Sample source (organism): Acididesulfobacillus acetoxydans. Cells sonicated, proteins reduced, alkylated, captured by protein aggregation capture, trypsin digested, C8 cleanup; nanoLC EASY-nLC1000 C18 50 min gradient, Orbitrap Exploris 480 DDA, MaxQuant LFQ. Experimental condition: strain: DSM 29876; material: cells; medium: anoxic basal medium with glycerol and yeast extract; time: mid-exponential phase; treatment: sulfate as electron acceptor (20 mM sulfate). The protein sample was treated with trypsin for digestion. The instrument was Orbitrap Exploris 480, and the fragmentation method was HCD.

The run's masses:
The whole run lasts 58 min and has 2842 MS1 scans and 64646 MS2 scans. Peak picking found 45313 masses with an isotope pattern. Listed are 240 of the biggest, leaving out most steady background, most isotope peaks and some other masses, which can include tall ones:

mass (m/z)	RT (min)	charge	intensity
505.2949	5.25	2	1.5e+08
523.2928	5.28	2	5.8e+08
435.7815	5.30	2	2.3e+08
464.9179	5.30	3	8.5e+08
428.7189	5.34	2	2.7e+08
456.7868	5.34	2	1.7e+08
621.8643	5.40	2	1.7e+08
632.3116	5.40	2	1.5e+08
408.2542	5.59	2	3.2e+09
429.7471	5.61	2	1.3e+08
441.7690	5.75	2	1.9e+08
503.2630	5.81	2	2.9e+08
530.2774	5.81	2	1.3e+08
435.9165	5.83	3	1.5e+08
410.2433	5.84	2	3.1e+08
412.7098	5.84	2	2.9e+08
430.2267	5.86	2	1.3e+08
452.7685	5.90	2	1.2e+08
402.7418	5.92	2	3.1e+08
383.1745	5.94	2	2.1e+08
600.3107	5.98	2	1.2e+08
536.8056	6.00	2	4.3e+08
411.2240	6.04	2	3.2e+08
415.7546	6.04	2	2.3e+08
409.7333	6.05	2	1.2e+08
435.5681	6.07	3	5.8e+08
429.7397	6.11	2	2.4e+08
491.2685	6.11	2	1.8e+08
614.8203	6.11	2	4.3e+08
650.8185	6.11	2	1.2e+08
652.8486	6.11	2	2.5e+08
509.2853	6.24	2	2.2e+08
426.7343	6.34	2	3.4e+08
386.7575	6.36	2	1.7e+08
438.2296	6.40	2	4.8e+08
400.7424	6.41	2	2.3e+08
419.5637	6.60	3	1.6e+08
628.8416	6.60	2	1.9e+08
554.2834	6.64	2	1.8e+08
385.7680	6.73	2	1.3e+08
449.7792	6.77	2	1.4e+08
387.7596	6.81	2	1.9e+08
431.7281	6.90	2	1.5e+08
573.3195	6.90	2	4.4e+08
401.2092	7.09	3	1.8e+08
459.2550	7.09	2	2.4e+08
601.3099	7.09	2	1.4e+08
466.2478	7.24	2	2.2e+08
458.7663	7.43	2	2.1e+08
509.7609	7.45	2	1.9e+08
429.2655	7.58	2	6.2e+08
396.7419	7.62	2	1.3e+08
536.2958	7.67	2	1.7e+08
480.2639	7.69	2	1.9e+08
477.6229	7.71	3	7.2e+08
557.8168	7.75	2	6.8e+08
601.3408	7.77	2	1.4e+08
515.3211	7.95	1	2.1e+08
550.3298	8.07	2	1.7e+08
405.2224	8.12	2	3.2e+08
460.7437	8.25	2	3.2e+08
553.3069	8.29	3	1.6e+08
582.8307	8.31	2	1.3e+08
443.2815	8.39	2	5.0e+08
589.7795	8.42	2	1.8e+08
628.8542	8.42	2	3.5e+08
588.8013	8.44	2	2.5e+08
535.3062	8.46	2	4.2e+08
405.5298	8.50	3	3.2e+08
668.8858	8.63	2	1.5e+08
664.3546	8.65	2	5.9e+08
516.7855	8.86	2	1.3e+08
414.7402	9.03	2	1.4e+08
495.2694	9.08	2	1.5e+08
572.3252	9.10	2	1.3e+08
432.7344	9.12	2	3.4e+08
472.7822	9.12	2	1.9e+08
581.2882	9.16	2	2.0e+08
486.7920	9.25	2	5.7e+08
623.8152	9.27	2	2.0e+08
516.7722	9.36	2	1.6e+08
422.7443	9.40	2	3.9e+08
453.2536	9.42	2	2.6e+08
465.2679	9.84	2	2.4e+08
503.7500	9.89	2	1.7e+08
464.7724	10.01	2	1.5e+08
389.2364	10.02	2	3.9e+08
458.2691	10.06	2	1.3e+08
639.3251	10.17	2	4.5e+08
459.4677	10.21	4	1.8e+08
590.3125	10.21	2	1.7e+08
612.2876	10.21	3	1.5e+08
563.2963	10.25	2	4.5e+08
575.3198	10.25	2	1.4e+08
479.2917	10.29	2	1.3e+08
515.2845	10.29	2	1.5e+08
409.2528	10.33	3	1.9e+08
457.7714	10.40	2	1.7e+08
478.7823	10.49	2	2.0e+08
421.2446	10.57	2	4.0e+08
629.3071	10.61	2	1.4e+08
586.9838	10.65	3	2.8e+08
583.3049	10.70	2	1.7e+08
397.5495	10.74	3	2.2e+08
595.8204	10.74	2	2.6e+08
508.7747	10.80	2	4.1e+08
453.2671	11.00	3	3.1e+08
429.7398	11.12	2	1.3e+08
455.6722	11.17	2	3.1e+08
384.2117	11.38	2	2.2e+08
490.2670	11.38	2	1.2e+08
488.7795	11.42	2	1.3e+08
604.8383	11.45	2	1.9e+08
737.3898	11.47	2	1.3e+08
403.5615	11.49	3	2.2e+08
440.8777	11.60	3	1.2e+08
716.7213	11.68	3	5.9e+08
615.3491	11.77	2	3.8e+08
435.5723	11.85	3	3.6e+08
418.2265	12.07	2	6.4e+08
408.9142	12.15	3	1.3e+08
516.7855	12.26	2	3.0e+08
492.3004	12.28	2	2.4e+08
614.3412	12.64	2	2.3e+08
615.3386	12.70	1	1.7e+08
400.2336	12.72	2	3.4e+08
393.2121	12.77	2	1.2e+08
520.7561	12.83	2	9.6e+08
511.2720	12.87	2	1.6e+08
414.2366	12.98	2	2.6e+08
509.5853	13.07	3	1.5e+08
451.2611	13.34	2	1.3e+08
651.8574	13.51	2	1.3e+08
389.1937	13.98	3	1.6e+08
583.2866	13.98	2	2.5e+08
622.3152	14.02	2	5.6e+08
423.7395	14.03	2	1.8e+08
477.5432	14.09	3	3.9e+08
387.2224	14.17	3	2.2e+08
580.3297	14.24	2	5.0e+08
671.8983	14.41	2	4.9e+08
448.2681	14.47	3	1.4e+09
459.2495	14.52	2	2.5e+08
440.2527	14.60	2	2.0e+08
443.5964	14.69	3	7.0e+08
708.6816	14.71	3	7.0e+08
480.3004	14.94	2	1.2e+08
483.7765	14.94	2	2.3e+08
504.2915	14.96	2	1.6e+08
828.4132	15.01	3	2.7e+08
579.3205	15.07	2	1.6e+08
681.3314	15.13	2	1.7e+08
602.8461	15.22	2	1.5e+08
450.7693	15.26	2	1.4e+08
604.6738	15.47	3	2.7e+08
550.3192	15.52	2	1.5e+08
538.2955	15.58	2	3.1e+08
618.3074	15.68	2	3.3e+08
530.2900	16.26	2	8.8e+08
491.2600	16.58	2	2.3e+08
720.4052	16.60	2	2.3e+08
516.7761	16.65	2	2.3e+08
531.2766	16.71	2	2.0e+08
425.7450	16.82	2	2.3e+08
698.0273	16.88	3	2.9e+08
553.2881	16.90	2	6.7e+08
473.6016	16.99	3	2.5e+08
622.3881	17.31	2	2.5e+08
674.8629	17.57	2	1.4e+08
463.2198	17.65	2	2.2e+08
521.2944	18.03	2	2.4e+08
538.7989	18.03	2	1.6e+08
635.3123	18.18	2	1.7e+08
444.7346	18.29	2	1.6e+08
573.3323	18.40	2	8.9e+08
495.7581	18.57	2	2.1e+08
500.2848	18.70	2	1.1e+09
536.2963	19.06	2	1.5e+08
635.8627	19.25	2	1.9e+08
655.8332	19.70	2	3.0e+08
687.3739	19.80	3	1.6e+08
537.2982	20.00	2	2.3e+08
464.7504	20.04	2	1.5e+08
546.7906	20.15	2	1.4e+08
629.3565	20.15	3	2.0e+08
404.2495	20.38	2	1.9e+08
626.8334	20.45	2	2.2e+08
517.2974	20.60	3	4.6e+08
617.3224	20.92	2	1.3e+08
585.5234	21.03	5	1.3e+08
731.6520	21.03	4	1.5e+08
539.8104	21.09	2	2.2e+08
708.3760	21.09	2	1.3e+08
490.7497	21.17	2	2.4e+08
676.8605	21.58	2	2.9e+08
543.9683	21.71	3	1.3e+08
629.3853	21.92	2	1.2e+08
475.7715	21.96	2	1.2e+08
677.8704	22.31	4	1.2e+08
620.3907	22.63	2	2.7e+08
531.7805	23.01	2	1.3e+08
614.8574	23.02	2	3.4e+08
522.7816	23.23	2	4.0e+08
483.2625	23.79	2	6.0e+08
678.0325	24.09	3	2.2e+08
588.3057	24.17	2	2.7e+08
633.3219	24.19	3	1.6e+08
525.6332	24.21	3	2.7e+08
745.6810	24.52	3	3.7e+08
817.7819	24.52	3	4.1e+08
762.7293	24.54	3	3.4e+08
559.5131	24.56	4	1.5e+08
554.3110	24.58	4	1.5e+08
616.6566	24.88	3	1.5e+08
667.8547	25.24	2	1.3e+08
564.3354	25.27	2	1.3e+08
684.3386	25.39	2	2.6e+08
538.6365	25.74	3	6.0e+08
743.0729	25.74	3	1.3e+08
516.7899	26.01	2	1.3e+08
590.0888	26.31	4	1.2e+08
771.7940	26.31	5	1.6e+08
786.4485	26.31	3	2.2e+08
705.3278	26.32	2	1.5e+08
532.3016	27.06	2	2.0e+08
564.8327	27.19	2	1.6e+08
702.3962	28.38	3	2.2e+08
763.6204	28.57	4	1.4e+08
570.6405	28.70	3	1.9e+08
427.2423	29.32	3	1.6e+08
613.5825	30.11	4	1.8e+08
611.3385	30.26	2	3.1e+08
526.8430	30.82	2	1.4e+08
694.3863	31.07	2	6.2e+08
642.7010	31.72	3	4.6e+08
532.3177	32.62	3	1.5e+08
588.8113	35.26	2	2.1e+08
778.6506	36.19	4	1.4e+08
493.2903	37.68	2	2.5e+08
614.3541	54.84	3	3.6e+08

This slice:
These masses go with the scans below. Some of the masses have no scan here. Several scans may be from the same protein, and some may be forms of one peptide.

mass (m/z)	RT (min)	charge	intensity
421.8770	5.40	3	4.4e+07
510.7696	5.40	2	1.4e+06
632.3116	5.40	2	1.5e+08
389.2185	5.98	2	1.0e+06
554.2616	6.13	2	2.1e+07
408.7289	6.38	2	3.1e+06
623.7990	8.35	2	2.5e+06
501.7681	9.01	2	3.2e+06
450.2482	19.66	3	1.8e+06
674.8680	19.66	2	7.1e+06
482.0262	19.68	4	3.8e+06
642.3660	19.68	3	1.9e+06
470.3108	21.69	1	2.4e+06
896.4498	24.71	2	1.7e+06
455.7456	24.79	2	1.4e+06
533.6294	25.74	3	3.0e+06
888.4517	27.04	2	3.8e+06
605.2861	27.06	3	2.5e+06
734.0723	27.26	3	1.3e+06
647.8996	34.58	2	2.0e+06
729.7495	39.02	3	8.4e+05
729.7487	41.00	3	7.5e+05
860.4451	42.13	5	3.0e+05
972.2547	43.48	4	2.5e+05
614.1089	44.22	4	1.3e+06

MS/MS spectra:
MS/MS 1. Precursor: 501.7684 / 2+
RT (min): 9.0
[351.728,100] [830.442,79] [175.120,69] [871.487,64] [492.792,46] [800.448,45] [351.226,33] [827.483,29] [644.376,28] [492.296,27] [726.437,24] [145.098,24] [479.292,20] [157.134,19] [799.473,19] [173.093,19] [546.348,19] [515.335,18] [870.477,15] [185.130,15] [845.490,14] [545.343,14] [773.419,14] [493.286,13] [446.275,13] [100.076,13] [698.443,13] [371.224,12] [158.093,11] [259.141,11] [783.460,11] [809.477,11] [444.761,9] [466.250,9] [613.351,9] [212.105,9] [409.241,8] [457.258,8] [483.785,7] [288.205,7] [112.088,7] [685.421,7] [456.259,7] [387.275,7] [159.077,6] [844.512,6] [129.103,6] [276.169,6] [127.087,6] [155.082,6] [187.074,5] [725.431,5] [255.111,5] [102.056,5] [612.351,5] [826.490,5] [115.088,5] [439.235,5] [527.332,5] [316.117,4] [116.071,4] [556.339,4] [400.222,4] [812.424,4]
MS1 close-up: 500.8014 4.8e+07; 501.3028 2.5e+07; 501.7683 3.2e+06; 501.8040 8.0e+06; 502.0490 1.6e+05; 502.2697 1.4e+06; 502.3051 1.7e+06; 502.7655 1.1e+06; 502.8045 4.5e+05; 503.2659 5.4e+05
Leading candidate: ATGEEQVIR (0.99)
Protein: MmgE/PrpD family (DEACI_1698, A0A8S0X7F0)
Peaks accounted for: E immonium at 102.06, R-NH3 immonium at 112.09, a2 at 145.10, b2-H2O at 155.08, y1-NH3 at 158.09, b2 at 173.09, y1 at 175.12, b3-H2O at 212.11, y2 at 288.21, internal GEE at 316.12, y3 at 387.28, y8++ at 466.25, y4 at 515.34, y5 at 644.38, y6 at 773.42, y7-H2O at 812.42, y7 at 830.44
Another precursor seems to contribute: IADRVGITR (2+), giving b2 at 185.13, y2 at 276.17, y4 at 446.28, b4 at 456.26, y5 at 545.34, b6 at 612.35, b7 at 725.43

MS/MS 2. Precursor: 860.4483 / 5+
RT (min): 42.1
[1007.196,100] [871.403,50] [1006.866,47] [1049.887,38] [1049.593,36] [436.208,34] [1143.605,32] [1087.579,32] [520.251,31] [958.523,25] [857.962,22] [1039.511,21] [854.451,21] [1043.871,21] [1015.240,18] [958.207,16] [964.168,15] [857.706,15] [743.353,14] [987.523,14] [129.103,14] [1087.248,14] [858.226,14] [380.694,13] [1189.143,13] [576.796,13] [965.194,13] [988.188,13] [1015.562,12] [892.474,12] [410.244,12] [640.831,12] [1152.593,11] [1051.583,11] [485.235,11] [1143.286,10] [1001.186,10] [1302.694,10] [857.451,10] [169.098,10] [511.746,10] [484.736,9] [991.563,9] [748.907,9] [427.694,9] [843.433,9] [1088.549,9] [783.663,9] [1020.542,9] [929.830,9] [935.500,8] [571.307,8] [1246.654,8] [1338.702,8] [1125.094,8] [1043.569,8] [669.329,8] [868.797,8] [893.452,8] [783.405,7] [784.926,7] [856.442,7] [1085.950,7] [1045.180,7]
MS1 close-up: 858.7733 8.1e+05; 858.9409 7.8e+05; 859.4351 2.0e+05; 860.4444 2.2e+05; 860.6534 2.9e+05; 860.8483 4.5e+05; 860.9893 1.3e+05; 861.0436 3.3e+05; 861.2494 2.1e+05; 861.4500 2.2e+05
Leading candidate: AGERNTNQPALQGASQALDQFKYEIANQLGVQLGGDRPSR (0.90)
Protein: Small, acid-soluble spore proteins, alpha/beta type (DEACI_2463, A0A8S0WPA8)
Peaks accounted for: internal QPAL at 410.24, b8-NH3++ at 427.69, b8++ at 436.21, b9++ at 484.74, b9++ isotope at 485.24, b10-NH3++ at 511.75, b10++ at 520.25, y11++ at 571.31, b11++ at 576.80, b12++ at 640.83, b13++ at 669.33, b7 at 743.35, y14++ at 748.91, y8 at 857.45, y23+++ at 868.80, b8 at 871.40, y24+++ at 892.47, y26+++ at 964.17, y28+++ at 1006.87, y28+++ isotope at 1007.20, b10 at 1039.51, y30+++ at 1087.25, y30+++ isotope at 1087.58, y32+++ at 1143.29, b11 at 1152.59, y23++ at 1302.69

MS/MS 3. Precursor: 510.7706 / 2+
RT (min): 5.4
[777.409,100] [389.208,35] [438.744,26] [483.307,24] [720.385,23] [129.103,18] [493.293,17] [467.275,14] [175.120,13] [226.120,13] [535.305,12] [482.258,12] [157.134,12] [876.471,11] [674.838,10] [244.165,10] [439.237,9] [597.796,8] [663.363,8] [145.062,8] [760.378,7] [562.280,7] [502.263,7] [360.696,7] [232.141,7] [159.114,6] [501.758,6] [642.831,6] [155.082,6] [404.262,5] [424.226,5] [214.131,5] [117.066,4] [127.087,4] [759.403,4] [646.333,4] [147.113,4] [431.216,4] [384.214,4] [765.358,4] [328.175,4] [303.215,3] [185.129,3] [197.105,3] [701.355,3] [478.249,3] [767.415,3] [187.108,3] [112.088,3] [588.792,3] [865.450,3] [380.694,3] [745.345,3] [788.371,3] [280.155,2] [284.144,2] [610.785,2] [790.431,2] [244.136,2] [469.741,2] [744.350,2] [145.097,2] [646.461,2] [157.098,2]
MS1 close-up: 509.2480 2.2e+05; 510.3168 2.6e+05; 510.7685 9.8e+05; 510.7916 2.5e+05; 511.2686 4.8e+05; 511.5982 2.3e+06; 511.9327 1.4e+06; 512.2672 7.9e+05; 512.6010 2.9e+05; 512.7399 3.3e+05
Leading candidate: GSVGGQMTKR (0.99)
Protein: Small, acid-soluble spore proteins, alpha/beta type (DEACI_2463, A0A8S0WPA8)
Peaks accounted for: R-NH3 immonium at 112.09, a2 at 117.07, internal VG-CO at 129.10, b2 at 145.06, internal VG at 157.10, internal SV-CO at 159.11, y1 at 175.12, internal SV at 187.11, b3-H2O at 226.12, y2 at 303.22, y6++ at 360.70, y7-NH3++ at 380.69, y7++ at 389.21, y3 at 404.26, y8++ at 438.74, y9++ at 482.26, y4 at 535.31, y5-NH3 at 646.33, y5 at 663.36, y6 at 720.39, y7-H2O at 759.40, y7-NH3 at 760.38, y7 at 777.41, y8 at 876.47

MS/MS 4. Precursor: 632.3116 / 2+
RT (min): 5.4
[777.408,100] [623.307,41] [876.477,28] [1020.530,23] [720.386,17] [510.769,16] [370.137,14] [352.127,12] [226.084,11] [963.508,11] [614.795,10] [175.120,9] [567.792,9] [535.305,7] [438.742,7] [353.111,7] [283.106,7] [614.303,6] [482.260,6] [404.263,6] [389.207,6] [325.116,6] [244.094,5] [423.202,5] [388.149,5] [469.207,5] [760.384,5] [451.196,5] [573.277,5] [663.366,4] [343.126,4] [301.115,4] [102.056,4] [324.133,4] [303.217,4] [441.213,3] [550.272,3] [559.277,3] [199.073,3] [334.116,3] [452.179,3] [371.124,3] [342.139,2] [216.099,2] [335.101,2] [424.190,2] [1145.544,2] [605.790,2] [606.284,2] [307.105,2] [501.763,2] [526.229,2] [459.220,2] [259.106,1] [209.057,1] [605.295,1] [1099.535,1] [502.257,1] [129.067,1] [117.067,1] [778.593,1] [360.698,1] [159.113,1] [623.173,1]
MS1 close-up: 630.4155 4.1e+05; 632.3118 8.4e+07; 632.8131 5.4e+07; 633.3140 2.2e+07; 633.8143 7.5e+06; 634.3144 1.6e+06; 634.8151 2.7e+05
Relative to scan 3, this peptide measures about 243.08 Da heavier. The two peak together, so the shorter may have broken off the longer in the ion source. Recurring here: that scan's y5, y6, y6++, y7, y7++, y8, y8++ and y9++. Moved by the same mass: that scan's b2 to 388.15 (b4 here).
Leading candidate: ENGSVGGQMTKR (0.99)
Protein: Small, acid-soluble spore proteins, alpha/beta type (DEACI_2463, A0A8S0WPA8)
Peaks accounted for: a1 at 102.06, y1 at 175.12, a2 at 216.10, b2-H2O at 226.08, b2 at 244.09, internal NGS at 259.11, b3-H2O at 283.11, b3 at 301.12, y2 at 303.22, y6++ at 360.70, b4-H2O at 370.14, b4-NH3 at 371.12, b4 at 388.15, y7++ at 389.21, y3 at 404.26, y8++ at 438.74, b5-H2O at 469.21, y9++ at 482.26, y10-H2O++ at 501.76, y10-NH3++ at 502.26, y10++ at 510.77, b6-H2O at 526.23, y4 at 535.31, y11-NH3++ at 559.28, y11++ at 567.79, precursor-H2O++ at 623.31, y5 at 663.37, y6 at 720.39, y7-NH3 at 760.38, y7 at 777.41, y8 at 876.48, y9 at 963.51, y10 at 1020.53

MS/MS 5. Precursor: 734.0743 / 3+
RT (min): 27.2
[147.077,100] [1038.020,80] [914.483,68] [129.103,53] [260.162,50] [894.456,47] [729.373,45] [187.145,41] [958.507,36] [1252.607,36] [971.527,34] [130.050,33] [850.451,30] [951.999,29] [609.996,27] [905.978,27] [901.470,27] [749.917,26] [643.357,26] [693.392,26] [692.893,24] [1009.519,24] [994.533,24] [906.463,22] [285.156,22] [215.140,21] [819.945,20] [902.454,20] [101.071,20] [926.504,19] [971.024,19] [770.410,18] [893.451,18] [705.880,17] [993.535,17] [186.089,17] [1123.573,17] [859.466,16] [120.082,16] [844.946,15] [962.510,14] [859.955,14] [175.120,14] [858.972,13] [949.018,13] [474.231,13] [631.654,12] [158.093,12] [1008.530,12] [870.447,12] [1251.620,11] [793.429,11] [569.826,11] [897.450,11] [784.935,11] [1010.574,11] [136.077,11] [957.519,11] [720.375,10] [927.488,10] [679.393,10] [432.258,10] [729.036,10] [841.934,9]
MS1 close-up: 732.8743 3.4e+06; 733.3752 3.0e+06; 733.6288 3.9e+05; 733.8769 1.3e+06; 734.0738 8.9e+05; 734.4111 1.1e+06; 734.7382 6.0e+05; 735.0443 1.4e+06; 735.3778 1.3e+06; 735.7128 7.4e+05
Leading candidate: KQQIRDIQQFVNSNQIIQ (0.99)
Protein: Ferritin-related protein (DEACI_0530, A0A8S0W232)
Peaks accounted for: Q immonium at 101.07, F immonium at 120.08, y1-NH3 at 130.05, y1 at 147.08, y2 at 260.16, b9++ at 569.83, b10++ at 643.36, b11++ at 692.89, b11++ isotope at 693.39, b12++ at 749.92, b13++ at 793.43, b14-NH3++ at 841.93, b14++ at 850.45, b15++ at 914.48, b16-NH3++ at 962.51, b16++ at 971.02, b16++ isotope at 971.53, b8 at 1010.57

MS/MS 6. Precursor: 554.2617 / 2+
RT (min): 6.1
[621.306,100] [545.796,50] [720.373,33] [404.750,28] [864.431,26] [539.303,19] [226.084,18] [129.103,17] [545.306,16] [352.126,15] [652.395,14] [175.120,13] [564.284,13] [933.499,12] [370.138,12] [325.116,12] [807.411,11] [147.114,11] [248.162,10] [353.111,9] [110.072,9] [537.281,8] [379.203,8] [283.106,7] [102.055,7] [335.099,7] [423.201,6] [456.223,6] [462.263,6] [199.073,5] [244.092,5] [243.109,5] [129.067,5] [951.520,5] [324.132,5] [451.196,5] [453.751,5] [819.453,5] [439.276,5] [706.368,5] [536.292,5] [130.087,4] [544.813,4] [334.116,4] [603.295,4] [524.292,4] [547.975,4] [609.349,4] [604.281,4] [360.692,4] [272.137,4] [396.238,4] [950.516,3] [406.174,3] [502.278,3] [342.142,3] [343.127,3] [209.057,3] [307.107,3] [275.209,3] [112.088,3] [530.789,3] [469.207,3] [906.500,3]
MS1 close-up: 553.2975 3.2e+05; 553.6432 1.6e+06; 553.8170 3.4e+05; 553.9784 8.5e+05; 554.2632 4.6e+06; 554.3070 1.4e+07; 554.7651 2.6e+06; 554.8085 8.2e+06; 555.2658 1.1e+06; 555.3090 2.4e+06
Against scan 4, the neutral mass is about 156.10 Da lighter. Recurring here: that scan's b2. Shifted by that mass: that scan's y2 to 147.11 (y1 here), y3 to 248.16 (y2 here), y4 to 379.20 (y3 here), y6 to 564.28 (y5 here), y7 to 621.31 (y6 here).
Leading candidate: ENGSVGGQMTK (0.99)
Protein: Small, acid-soluble spore proteins, alpha/beta type (DEACI_2463, A0A8S0WPA8)
Peaks accounted for: a1 at 102.06, y1-H2O at 129.10, y1-NH3 at 130.09, y1 at 147.11, b2-H2O at 226.08, internal GGQ at 243.11, b2 at 244.09, y2 at 248.16, b3-H2O at 283.11, y7++ at 360.69, b4-H2O at 370.14, y3 at 379.20, b5-H2O at 469.21, y5 at 564.28, y6-H2O at 603.30, y6-NH3 at 604.28, y6 at 621.31, y7 at 720.37, y8 at 807.41, y9 at 864.43
Another precursor seems to contribute: SPDRHLINR (2+), giving y1 at 175.12, b4 at 456.22, y5 at 652.40, b6 at 706.37, b7 at 819.45, b8 at 933.50

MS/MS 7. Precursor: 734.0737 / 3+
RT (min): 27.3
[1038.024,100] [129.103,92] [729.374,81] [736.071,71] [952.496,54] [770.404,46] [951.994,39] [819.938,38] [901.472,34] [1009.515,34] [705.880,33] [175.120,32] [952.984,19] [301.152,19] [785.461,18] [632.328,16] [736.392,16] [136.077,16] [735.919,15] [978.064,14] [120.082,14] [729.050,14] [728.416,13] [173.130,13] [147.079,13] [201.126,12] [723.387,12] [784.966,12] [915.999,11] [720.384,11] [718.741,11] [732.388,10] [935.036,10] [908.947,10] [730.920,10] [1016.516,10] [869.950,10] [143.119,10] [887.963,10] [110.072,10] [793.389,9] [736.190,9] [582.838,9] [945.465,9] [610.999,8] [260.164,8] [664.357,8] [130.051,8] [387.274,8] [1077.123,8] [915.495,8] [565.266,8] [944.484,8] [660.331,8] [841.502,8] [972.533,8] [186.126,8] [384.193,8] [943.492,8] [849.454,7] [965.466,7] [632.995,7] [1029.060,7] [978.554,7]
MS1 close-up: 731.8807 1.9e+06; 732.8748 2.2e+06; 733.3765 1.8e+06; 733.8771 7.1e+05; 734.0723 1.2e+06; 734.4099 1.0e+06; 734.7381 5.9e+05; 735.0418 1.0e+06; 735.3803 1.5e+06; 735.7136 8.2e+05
Leading candidate: no reliable match

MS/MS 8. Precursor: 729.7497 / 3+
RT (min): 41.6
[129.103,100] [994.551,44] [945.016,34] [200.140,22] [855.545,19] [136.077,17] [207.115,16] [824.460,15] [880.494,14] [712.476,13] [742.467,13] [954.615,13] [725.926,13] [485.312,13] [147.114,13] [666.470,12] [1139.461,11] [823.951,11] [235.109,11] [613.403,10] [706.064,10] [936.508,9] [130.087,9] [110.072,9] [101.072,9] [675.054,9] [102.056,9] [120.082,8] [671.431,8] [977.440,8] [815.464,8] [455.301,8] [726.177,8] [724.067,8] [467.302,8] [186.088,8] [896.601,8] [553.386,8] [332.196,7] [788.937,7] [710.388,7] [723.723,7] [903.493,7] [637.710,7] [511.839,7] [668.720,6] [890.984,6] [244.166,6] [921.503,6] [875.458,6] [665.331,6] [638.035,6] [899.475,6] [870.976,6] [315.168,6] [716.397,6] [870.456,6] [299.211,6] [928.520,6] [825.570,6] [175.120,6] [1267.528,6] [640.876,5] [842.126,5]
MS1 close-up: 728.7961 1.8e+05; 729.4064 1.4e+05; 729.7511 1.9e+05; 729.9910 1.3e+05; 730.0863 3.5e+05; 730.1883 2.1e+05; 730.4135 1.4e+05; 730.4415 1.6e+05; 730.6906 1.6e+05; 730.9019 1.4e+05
Leading candidate: AKVELNLLDRLKEAFDQGK (0.90)
Protein: Ribosome-binding ATPase YchF (ychF, A0A8S0WVQ8)
Peaks accounted for: Q immonium at 101.07, E immonium at 102.06, F immonium at 120.08, y1-H2O at 129.10, y1-NH3 at 130.09, y1 at 147.11, b2 at 200.14, b3 at 299.21, y3-NH3 at 315.17, y3 at 332.20, y6 at 665.33, y18+++ at 706.06, y12++ at 710.39, precursor-NH3+++ at 724.07, y14++ at 823.95, y14++ isotope at 824.46, y15++ at 880.49, b16++ at 928.52, y16-NH3++ at 936.51, y16++ at 945.02, y17++ at 994.55

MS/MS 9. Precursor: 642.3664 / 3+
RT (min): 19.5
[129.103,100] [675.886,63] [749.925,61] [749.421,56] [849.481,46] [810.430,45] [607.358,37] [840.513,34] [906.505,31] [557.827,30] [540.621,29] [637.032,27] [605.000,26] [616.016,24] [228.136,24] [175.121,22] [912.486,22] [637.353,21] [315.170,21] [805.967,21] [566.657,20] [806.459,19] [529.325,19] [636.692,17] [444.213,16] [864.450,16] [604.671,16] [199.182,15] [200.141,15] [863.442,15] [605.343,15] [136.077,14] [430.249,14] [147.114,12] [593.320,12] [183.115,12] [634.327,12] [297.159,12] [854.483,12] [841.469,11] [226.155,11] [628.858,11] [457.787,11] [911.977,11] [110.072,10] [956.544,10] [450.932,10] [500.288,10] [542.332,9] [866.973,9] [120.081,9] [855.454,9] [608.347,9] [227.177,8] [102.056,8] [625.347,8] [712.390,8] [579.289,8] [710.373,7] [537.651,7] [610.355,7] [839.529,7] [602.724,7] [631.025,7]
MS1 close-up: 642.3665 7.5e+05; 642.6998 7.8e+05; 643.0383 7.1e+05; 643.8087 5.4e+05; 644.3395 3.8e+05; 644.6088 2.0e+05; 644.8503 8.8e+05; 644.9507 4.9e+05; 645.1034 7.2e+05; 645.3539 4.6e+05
Leading candidate: LNSLFHVAESGKIPTRR (0.99)
Protein: Glutamate synthase large subunit domain 1 stand-alone protein (DEACI_1340, A0A8S0XVY5)
Peaks accounted for: E immonium at 102.06, H immonium at 110.07, F immonium at 120.08, y1 at 175.12, a2 at 200.14, b2 at 228.14, b3-H2O at 297.16, b3 at 315.17, y8++ at 457.79, y4 at 529.33, y14+++ at 537.65, y10++ at 557.83, y15+++ at 566.66, y16+++ at 604.67, y16+++ isotope at 605.00, y11++ at 607.36, precursor-NH3+++ at 636.69, precursor-NH3+++ isotope at 637.03, y12++ at 675.89, b6 at 712.39, y13++ at 749.42, y13++ isotope at 749.93, y14++ at 805.97, y15++ at 849.48, b16-H2O++ at 866.97, y16++ at 906.51

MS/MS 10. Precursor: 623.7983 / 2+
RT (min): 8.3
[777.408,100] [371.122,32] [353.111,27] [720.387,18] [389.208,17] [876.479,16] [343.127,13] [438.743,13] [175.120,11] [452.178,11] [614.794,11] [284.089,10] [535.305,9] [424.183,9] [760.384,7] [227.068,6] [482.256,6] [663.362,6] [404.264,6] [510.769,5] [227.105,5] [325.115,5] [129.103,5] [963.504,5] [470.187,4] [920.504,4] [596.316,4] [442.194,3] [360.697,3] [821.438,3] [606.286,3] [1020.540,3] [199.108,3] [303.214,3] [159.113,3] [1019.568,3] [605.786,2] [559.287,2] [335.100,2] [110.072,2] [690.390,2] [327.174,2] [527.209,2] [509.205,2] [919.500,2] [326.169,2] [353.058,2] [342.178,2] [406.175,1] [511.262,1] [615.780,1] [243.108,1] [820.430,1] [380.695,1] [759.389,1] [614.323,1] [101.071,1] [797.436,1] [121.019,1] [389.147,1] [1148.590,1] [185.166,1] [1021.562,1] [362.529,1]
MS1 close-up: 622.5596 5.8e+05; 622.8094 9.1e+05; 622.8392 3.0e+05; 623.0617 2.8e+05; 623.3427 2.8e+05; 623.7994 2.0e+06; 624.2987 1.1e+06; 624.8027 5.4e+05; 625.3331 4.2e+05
Against scan 4, this peptide measures about 17.03 Da lighter. The peaks in common include scan 4's y7, y7++, y8, y8++, y9, y9++, y10 and y10++. Moved by the same mass: scan 4's b2 to 227.07, b3 to 284.09, b4 to 371.12.
Leading candidate: EN(-17.03)GSVGGQMTKR (0.75) / anything else (0.25)
Protein: Small, acid-soluble spore proteins, alpha/beta type (DEACI_2463, A0A8S0WPA8), if the peptide is right
Peaks accounted for: Q immonium at 101.07, y1 at 175.12, b2 at 227.07, internal GGQ at 243.11, b3 at 284.09, y2 at 303.21, internal VGGQ at 342.18, a4 at 343.13, b4-H2O at 353.11, y6++ at 360.70, b4 at 371.12, y7-NH3++ at 380.70, y7++ at 389.21, y3 at 404.26, y8++ at 438.74, a5 at 442.19, b5-H2O at 452.18, b5 at 470.19, y9++ at 482.26, b6-H2O at 509.21, y10++ at 510.77, b6 at 527.21, y4 at 535.31, precursor-H2O++ at 614.79, y5 at 663.36, y6 at 720.39, y7-H2O at 759.39, y7-NH3 at 760.38, y7 at 777.41, y8 at 876.48, y9 at 963.50, y10 at 1020.54

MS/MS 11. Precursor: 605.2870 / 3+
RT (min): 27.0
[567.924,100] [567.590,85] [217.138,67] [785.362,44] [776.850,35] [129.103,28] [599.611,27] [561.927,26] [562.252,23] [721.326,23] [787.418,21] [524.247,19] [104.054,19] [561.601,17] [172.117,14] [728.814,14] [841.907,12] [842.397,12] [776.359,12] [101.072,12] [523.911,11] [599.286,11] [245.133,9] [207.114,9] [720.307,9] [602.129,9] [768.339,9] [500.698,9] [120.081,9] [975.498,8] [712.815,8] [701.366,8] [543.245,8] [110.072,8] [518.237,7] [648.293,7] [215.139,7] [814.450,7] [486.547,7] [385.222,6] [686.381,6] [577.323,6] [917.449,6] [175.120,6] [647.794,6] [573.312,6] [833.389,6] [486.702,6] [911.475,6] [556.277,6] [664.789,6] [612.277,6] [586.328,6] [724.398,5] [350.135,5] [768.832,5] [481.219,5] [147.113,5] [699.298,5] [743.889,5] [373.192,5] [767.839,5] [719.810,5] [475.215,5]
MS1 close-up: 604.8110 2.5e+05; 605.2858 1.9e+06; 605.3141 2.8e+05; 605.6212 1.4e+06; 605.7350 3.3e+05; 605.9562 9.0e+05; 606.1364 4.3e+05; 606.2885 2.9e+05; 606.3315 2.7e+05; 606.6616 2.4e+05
Leading candidate: MIQFAEQNLQNGNRL, carrying a calcium ion in place of two protons (+37.947 Da) at an undetermined site (0.90)
Protein: Small, acid-soluble spore proteins, alpha/beta type (DEACI_2463, A0A8S0WPA8)
Peaks accounted for: Q immonium at 101.07, M immonium at 104.05, F immonium at 120.08, a2 at 217.14, b2 at 245.13, b3 at 373.19, y3-NH3 at 385.22, y12+++ at 481.22, y13+++ at 523.91, y13+++ isotope at 524.25, y5-NH3 at 556.28, y14+++ at 561.60, y5 at 573.31, precursor-H2O+++ at 599.29, precursor-NH3+++ at 599.61, y10++ at 612.28, y11++ at 647.79, y11++ isotope at 648.29, y6 at 701.37, y12-NH3++ at 712.82, y12++ at 721.33, y13-H2O++ at 776.36, y13-NH3++ at 776.85, y13++ at 785.36, y7 at 814.45, y14-NH3++ at 833.39, y14++ at 841.91, y8-NH3 at 911.48

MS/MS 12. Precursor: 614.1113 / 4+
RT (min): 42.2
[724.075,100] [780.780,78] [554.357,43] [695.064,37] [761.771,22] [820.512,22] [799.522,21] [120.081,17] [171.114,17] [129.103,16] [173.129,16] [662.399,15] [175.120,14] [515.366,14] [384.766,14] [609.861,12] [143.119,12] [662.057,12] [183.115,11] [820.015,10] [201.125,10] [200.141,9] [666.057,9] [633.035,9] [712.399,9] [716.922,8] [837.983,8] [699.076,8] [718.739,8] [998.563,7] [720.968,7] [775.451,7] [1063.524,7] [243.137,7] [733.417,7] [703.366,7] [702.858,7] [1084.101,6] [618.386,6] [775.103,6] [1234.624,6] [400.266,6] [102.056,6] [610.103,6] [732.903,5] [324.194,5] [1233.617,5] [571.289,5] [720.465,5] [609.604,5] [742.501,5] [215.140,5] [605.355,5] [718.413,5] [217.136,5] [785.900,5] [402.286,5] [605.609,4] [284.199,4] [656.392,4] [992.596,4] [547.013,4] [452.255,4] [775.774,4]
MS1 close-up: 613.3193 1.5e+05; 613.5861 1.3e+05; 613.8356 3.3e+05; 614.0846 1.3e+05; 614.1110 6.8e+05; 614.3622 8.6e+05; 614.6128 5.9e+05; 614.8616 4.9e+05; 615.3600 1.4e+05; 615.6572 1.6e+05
Leading candidate: QVLEPFADKVVVDTLGNLIVRK (0.60) / anything else (0.40)
Protein: Peptidase M42, domain 2 (DEACI_2552, A0A8S0WGH0), if the peptide is right
Peaks accounted for: E immonium at 102.06, F immonium at 120.08, y1-H2O at 129.10, a2 at 200.14, b3-NH3 at 324.19, y7++ at 400.27, y3 at 402.29, b4-H2O at 452.26, y4 at 515.37, precursor-H2O++++ at 609.60, precursor-NH3++++ at 609.86, y18+++ at 662.06, y6 at 742.50, y7 at 799.52, y18++ at 992.60

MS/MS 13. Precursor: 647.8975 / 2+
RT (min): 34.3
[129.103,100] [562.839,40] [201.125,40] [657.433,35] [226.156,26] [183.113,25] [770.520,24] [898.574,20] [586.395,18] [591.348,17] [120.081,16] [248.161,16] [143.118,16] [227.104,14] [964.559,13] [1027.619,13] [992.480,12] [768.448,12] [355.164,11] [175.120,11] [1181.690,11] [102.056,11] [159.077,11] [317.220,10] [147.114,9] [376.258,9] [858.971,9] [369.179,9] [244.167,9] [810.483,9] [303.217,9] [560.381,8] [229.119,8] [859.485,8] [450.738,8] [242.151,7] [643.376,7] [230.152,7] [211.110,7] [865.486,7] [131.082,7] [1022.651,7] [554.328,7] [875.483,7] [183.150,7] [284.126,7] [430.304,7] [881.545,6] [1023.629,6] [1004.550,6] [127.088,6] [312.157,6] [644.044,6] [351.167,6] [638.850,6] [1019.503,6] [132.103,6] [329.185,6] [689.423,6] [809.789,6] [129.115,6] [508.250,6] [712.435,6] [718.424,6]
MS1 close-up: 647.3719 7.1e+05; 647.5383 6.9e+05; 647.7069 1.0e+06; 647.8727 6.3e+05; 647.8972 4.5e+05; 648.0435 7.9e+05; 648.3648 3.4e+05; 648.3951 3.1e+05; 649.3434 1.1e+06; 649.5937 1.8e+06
Leading candidate: IGPEQLAGVIGLK (0.99)
Protein: Peptidase M42, domain 2 (DEACI_2552, A0A8S0WGH0)
Peaks accounted for: E immonium at 102.06, y1-H2O at 129.10, a2 at 143.12, y1 at 147.11, internal LAG at 242.15, internal GPE at 284.13, y3 at 317.22, internal PEQ at 355.16, y4 at 430.30, b5-NH3 at 508.25, y11-NH3++ at 554.33, y11++ at 562.84, y6 at 586.40, y12++ at 591.35, y7 at 657.43, y8 at 770.52, b9 at 865.49, y9-NH3 at 881.55, y9 at 898.57, y10 at 1027.62, y12 at 1181.69

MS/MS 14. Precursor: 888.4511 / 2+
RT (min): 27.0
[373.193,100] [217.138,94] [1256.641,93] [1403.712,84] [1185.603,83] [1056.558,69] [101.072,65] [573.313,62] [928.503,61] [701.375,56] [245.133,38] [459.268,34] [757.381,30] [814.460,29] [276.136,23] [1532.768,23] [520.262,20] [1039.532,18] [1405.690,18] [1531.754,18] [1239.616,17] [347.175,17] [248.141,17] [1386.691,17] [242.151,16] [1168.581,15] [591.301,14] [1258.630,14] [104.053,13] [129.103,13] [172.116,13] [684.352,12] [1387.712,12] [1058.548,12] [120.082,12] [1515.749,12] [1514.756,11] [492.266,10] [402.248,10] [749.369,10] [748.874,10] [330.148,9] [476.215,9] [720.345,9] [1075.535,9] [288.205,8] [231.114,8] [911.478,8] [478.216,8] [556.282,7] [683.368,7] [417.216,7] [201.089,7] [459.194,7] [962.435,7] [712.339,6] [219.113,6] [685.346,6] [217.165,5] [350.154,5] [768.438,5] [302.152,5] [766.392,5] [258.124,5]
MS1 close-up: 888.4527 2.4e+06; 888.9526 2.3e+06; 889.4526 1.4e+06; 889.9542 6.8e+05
Relative to scan 11, the neutral mass is about 37.95 Da lighter. Shared peaks include scan 11's b2, b3, y5, y6 and y7. Shifted by that mass, divided by the ion's charge: scan 11's y13++ to 766.39.
Leading candidate: MIQFAEQNLQNGNRL (0.99)
Protein: Small, acid-soluble spore proteins, alpha/beta type (DEACI_2463, A0A8S0WPA8)
Peaks accounted for: Q immonium at 101.07, M immonium at 104.05, F immonium at 120.08, internal AE at 201.09, a2 at 217.14, internal FA at 219.11, internal IQ at 242.15, b2 at 245.13, internal QF-CO at 248.14, internal QF at 276.14, y2 at 288.21, internal QFA at 347.18, b3 at 373.19, y3 at 402.25, y4 at 459.27, internal QFAE at 476.22, a4 at 492.27, b4 at 520.26, y5-NH3 at 556.28, y5 at 573.31, b5 at 591.30, y6-NH3 at 684.35, y6 at 701.38, b6 at 720.35, y13-H2O++ at 757.38, y13++ at 766.39, y7 at 814.46, y8-NH3 at 911.48, y8 at 928.50, b8 at 962.44, y9-NH3 at 1039.53, y9 at 1056.56, b9 at 1075.54, y10-NH3 at 1168.58, y10 at 1185.60, y11-NH3 at 1239.62, y11 at 1256.64, y12-NH3 at 1386.69, y12 at 1403.71, y13-NH3 at 1514.76, y13-NH3 isotope at 1515.75, y13 at 1531.75, y13 isotope at 1532.77

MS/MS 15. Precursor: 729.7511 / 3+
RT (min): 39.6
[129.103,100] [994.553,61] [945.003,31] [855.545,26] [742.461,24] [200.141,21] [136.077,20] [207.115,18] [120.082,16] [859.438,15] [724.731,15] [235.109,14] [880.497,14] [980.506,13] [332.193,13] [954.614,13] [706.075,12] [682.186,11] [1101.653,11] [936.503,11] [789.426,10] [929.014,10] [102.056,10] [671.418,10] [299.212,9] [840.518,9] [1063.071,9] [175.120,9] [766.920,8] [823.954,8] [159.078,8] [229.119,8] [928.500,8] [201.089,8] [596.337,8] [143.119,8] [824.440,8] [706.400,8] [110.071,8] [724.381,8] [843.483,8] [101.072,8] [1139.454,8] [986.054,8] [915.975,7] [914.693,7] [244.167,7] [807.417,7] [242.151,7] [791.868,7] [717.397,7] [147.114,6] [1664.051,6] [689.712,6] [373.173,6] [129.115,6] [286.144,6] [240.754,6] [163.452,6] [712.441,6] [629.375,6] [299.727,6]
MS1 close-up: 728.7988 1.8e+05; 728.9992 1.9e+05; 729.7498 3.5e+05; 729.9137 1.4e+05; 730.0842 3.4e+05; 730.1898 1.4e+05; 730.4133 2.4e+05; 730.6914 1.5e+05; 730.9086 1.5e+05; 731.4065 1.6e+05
Same precursor as scan 8, but 2 min earlier. Recurring here: scan 8's b3, b16++, y1, y3, y14++, y15++, y16++ and y17++.
Leading candidate: AKVELNLLDRLKEAFDQGK (0.90)
Protein: Ribosome-binding ATPase YchF (ychF, A0A8S0WVQ8)
Peaks accounted for: Q immonium at 101.07, E immonium at 102.06, F immonium at 120.08, y1-H2O at 129.10, R immonium at 129.12, y1 at 147.11, b2 at 200.14, b3 at 299.21, y3 at 332.19, y10++ at 596.34, y13++ at 766.92, y14++ at 823.95, y15++ at 880.50, b16++ at 928.50, y16-NH3++ at 936.50, y16++ at 945.00, y17-NH3++ at 986.05, y17++ at 994.55

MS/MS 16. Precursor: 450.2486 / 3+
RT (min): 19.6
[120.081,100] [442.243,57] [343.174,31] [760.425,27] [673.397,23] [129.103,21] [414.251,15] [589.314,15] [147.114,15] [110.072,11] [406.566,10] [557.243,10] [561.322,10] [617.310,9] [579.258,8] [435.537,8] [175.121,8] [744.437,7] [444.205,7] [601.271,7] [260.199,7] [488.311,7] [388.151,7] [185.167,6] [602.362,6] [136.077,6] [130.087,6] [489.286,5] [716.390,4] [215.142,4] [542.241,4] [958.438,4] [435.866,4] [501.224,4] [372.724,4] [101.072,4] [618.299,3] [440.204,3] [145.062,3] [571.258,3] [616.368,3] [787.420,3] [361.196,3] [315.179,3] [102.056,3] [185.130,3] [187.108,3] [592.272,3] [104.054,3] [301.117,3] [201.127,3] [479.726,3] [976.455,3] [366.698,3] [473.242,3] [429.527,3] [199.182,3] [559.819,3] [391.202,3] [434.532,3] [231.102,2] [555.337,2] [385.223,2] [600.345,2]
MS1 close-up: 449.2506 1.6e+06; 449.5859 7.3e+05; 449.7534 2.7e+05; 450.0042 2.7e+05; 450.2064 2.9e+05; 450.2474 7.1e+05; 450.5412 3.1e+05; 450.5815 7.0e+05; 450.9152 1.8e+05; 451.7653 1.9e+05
Leading candidate: RGEVFSGQDIIK (0.99)
Protein: Glutamate synthase large subunit domain 1 stand-alone protein (DEACI_1340, A0A8S0XVY5)
Peaks accounted for: Q immonium at 101.07, E immonium at 102.06, F immonium at 120.08, y1-H2O at 129.10, y1-NH3 at 130.09, internal SG at 145.06, y1 at 147.11, y2 at 260.20, internal GQD at 301.12, a3 at 315.18, b3 at 343.17, internal SGQD at 388.15, internal VFSG at 391.20, a4 at 414.25, b4 at 442.24, b9-H2O++ at 479.73, y4 at 488.31, a5 at 561.32, b5 at 589.31, y5 at 616.37, y6 at 673.40, y7 at 760.43, b9-H2O at 958.44, b9 at 976.46

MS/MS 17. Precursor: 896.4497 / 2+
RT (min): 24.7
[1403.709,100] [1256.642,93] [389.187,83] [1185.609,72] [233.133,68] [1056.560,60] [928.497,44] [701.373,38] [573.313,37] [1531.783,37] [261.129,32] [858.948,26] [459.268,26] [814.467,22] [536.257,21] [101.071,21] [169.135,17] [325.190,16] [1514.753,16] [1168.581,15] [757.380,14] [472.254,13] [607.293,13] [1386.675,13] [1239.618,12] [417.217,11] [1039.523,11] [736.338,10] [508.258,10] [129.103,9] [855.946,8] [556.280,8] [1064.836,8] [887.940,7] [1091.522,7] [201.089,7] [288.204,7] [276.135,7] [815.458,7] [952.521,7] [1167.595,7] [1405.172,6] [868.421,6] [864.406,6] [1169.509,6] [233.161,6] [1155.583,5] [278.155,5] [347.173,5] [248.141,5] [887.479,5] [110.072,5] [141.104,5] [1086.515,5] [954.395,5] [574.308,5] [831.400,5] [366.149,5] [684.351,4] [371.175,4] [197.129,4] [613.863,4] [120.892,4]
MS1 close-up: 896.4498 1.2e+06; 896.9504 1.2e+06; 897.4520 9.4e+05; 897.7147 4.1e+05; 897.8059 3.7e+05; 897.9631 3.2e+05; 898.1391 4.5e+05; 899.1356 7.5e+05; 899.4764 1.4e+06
Compared with scan 14, this peptide measures about 16.00 Da heavier. Shared peaks include that scan's y6, y7, y8, y9, y10, y11, y12 and y13. Shifted by that mass: that scan's b2 to 261.13, b3 to 389.19, b4 to 536.26, b5 to 607.29, b6 to 736.34.
Leading candidate: M(+15.99)IQFAEQNLQNGNRL (0.99)
Protein: Small, acid-soluble spore proteins, alpha/beta type (DEACI_2463, A0A8S0WPA8)
Peaks accounted for: Q immonium at 101.07, b2-CH4SO at 197.13, internal AE at 201.09, a2 at 233.13, internal QF-CO at 248.14, b2 at 261.13, internal QF at 276.14, y2 at 288.20, b3-CH4SO at 325.19, internal QFA at 347.17, b3-H2O at 371.18, b3 at 389.19, y4 at 459.27, b4-CH4SO at 472.25, a4 at 508.26, b4 at 536.26, y5-NH3 at 556.28, y5 at 573.31, b5 at 607.29, y6-NH3 at 684.35, y6 at 701.37, b6 at 736.34, y13-H2O++ at 757.38, y7 at 814.47, b7 at 864.41, precursor-NH3++ at 887.94, y8 at 928.50, y9-NH3 at 1039.52, y9 at 1056.56, b9 at 1091.52, b10-CH4SO at 1155.58, y10-H2O at 1167.60, y10-NH3 at 1168.58, y10 at 1185.61, y11-NH3 at 1239.62, y11 at 1256.64, y12-NH3 at 1386.68, y12 at 1403.71, y13-NH3 at 1514.75, y13 at 1531.78

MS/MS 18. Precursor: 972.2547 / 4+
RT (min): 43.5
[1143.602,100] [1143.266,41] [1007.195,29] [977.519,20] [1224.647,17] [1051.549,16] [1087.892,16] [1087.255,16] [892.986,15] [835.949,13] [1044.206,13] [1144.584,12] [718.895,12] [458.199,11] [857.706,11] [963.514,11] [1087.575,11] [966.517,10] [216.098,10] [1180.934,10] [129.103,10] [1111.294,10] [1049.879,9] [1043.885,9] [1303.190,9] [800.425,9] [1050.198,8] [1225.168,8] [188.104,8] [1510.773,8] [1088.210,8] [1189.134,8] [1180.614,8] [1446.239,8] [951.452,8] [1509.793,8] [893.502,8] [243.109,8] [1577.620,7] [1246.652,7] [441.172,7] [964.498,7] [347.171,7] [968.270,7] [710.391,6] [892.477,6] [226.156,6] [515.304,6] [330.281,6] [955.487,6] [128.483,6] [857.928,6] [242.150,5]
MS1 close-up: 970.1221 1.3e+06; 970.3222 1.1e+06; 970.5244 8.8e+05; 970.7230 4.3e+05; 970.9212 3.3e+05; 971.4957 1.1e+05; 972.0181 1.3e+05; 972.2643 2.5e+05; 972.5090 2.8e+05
Leading candidate: NTNQPALQGASQALDQFKYEIAN(+0.98)QLGVQLGGDRPSR (0.30) / NTNQPALQGASQALDQFKYEIANQLGVQ(+0.98)LGGDRPSR (0.20) / NTNQPALQGASQALDQFKYEIANQ(+0.98)LGVQLGGDRPSR (0.20) / anything else (0.30)
Too few site-determining ions to place the modification firmly.
Protein: Small, acid-soluble spore proteins, alpha/beta type (DEACI_2463, A0A8S0WPA8), if the peptide is right
Peaks accounted for (first sequence): a2 at 188.10, b2 at 216.10, b4-NH3 at 441.17, b4 at 458.20, y4 at 515.30, y26+++ at 964.50, y28+++ at 1007.20, y29+++ at 1049.88, y19++ at 1051.55, y30+++ at 1087.58, y32+++ at 1143.60, y21-NH3++ at 1180.61, y21++ at 1189.13, y22++ at 1246.65, y23++ at 1303.19, y26++ at 1446.24

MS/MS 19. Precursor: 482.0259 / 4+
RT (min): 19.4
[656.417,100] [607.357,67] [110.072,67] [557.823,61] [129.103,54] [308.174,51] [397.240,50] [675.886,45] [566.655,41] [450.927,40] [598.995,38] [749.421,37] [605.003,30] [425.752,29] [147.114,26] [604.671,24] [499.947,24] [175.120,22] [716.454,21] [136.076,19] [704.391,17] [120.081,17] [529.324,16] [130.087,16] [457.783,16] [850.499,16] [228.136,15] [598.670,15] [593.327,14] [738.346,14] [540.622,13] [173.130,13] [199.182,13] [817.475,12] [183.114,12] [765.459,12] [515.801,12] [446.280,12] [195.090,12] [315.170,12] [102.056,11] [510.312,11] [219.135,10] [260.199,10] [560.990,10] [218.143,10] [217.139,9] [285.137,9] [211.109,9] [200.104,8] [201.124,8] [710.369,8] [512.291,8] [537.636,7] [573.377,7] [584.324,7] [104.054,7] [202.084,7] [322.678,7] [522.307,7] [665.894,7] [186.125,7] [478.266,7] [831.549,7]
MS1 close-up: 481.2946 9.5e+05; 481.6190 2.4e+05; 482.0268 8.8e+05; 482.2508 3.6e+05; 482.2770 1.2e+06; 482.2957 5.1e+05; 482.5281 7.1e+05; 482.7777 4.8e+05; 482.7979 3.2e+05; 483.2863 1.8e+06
The same neutral mass as scan 9, at another charge and at about the same time. Shared peaks include that scan's y4, y8++, y10++, y11++, y12++, y13++, y15+++ and y16+++.
Leading candidate: LNSLFHVAESGKIPTRR (0.99)
Protein: Glutamate synthase large subunit domain 1 stand-alone protein (DEACI_1340, A0A8S0XVY5)
Peaks accounted for: E immonium at 102.06, H immonium at 110.07, F immonium at 120.08, internal SL-CO at 173.13, y1 at 175.12, internal SL-H2O at 183.11, internal GK at 186.13, internal SL at 201.12, internal NS at 202.08, b2-NH3 at 211.11, b2 at 228.14, internal FH at 285.14, internal HVA at 308.17, b3 at 315.17, y12+++ at 450.93, y8++ at 457.78, y13+++ at 499.95, y4-NH3 at 512.29, y9++ at 522.31, y4 at 529.32, y10++ at 557.82, y15+++ at 566.66, b16+++ at 584.32, y16+++ at 604.67, y16+++ isotope at 605.00, y11++ at 607.36, y12++ at 675.89, y13++ at 749.42

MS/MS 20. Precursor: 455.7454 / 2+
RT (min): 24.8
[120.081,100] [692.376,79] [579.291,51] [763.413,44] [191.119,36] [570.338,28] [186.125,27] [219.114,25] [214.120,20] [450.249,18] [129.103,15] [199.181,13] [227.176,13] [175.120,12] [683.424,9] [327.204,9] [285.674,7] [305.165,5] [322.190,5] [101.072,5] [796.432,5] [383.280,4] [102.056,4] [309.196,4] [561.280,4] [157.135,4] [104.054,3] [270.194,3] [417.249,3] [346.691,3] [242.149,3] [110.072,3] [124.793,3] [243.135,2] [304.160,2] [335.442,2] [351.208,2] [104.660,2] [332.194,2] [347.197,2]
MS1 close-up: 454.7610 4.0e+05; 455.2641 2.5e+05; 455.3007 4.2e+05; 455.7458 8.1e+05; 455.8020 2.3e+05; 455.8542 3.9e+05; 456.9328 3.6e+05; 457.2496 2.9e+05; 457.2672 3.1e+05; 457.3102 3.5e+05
Leading candidate: FAIEQFR (0.99)
Protein: Glycerol-3-phosphate responsive antiterminator (DEACI_1300, A0A8S0XVW6)
Peaks accounted for: Q immonium at 101.07, E immonium at 102.06, F immonium at 120.08, y1 at 175.12, a2 at 191.12, b2 at 219.11, internal IE at 243.14, y2-NH3 at 305.17, y2 at 322.19, y5++ at 346.69, y3 at 450.25, y4-H2O at 561.28, y4 at 579.29, y5 at 692.38, y6 at 763.41

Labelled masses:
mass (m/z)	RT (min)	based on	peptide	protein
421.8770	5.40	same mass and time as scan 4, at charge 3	ENGSVGGQMTKR	Small, acid-soluble spore proteins, alpha/beta type (A0A8S0WPA8)
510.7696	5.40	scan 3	GSVGGQMTKR	Small, acid-soluble spore proteins, alpha/beta type (A0A8S0WPA8)
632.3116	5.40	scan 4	ENGSVGGQMTKR	Small, acid-soluble spore proteins, alpha/beta type (A0A8S0WPA8)
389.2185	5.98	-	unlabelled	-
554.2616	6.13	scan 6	ENGSVGGQMTK	Small, acid-soluble spore proteins, alpha/beta type (A0A8S0WPA8)
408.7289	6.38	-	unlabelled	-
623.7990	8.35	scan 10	EN(-17.03)GSVGGQMTKR (uncertain)	Small, acid-soluble spore proteins, alpha/beta type (A0A8S0WPA8), if the peptide is right
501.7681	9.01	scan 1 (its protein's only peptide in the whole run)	ATGEEQVIR	MmgE/PrpD family (A0A8S0X7F0) (rests on one peptide)
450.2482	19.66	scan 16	RGEVFSGQDIIK	Glutamate synthase large subunit domain 1 stand-alone protein (A0A8S0XVY5)
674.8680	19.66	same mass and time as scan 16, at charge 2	RGEVFSGQDIIK	Glutamate synthase large subunit domain 1 stand-alone protein (A0A8S0XVY5)
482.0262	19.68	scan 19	LNSLFHVAESGKIPTRR	Glutamate synthase large subunit domain 1 stand-alone protein (A0A8S0XVY5)
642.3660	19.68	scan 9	LNSLFHVAESGKIPTRR	Glutamate synthase large subunit domain 1 stand-alone protein (A0A8S0XVY5)
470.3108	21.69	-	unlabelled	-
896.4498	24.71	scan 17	M(+15.99)IQFAEQNLQNGNRL	Small, acid-soluble spore proteins, alpha/beta type (A0A8S0WPA8)
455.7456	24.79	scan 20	FAIEQFR	Glycerol-3-phosphate responsive antiterminator (A0A8S0XVW6)
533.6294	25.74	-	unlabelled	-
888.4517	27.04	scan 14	MIQFAEQNLQNGNRL	Small, acid-soluble spore proteins, alpha/beta type (A0A8S0WPA8)
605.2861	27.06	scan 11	MIQFAEQNLQNGNRL with a calcium ion in place of two protons (+37.947 Da); the site is not settled	Small, acid-soluble spore proteins, alpha/beta type (A0A8S0WPA8)
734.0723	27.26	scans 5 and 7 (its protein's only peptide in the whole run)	KQQIRDIQQFVNSNQIIQ	Ferritin-related protein (A0A8S0W232) (rests on one peptide)
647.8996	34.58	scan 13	IGPEQLAGVIGLK	Peptidase M42, domain 2 (A0A8S0WGH0)
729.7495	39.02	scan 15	AKVELNLLDRLKEAFDQGK	ychF
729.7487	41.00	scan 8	AKVELNLLDRLKEAFDQGK	ychF
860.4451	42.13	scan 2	AGERNTNQPALQGASQALDQFKYEIANQLGVQLGGDRPSR	Small, acid-soluble spore proteins, alpha/beta type (A0A8S0WPA8)
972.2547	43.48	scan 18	NTNQPALQGASQALDQFKYEIAN(+0.98)QLGVQLGGDRPSR (only a guess)	Small, acid-soluble spore proteins, alpha/beta type (A0A8S0WPA8), if the peptide is right
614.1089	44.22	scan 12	QVLEPFADKVVVDTLGNLIVRK (uncertain)	Peptidase M42, domain 2 (A0A8S0WGH0), if the peptide is right

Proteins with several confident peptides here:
- Scans 2, 3, 4, 6, 11, 14 and 17: 5 peptides of Small, acid-soluble spore proteins, alpha/beta type (DEACI_2463, A0A8S0WPA8). These scans cover residues 2-68 of its 68 residues. Scans 10 and 18 may belong here too.
- Scans 9, 16 and 19: 2 peptides of Glutamate synthase large subunit domain 1 stand-alone protein (DEACI_1340, A0A8S0XVY5). These scans cover residues 22-33 and 81-97 of its 364 residues.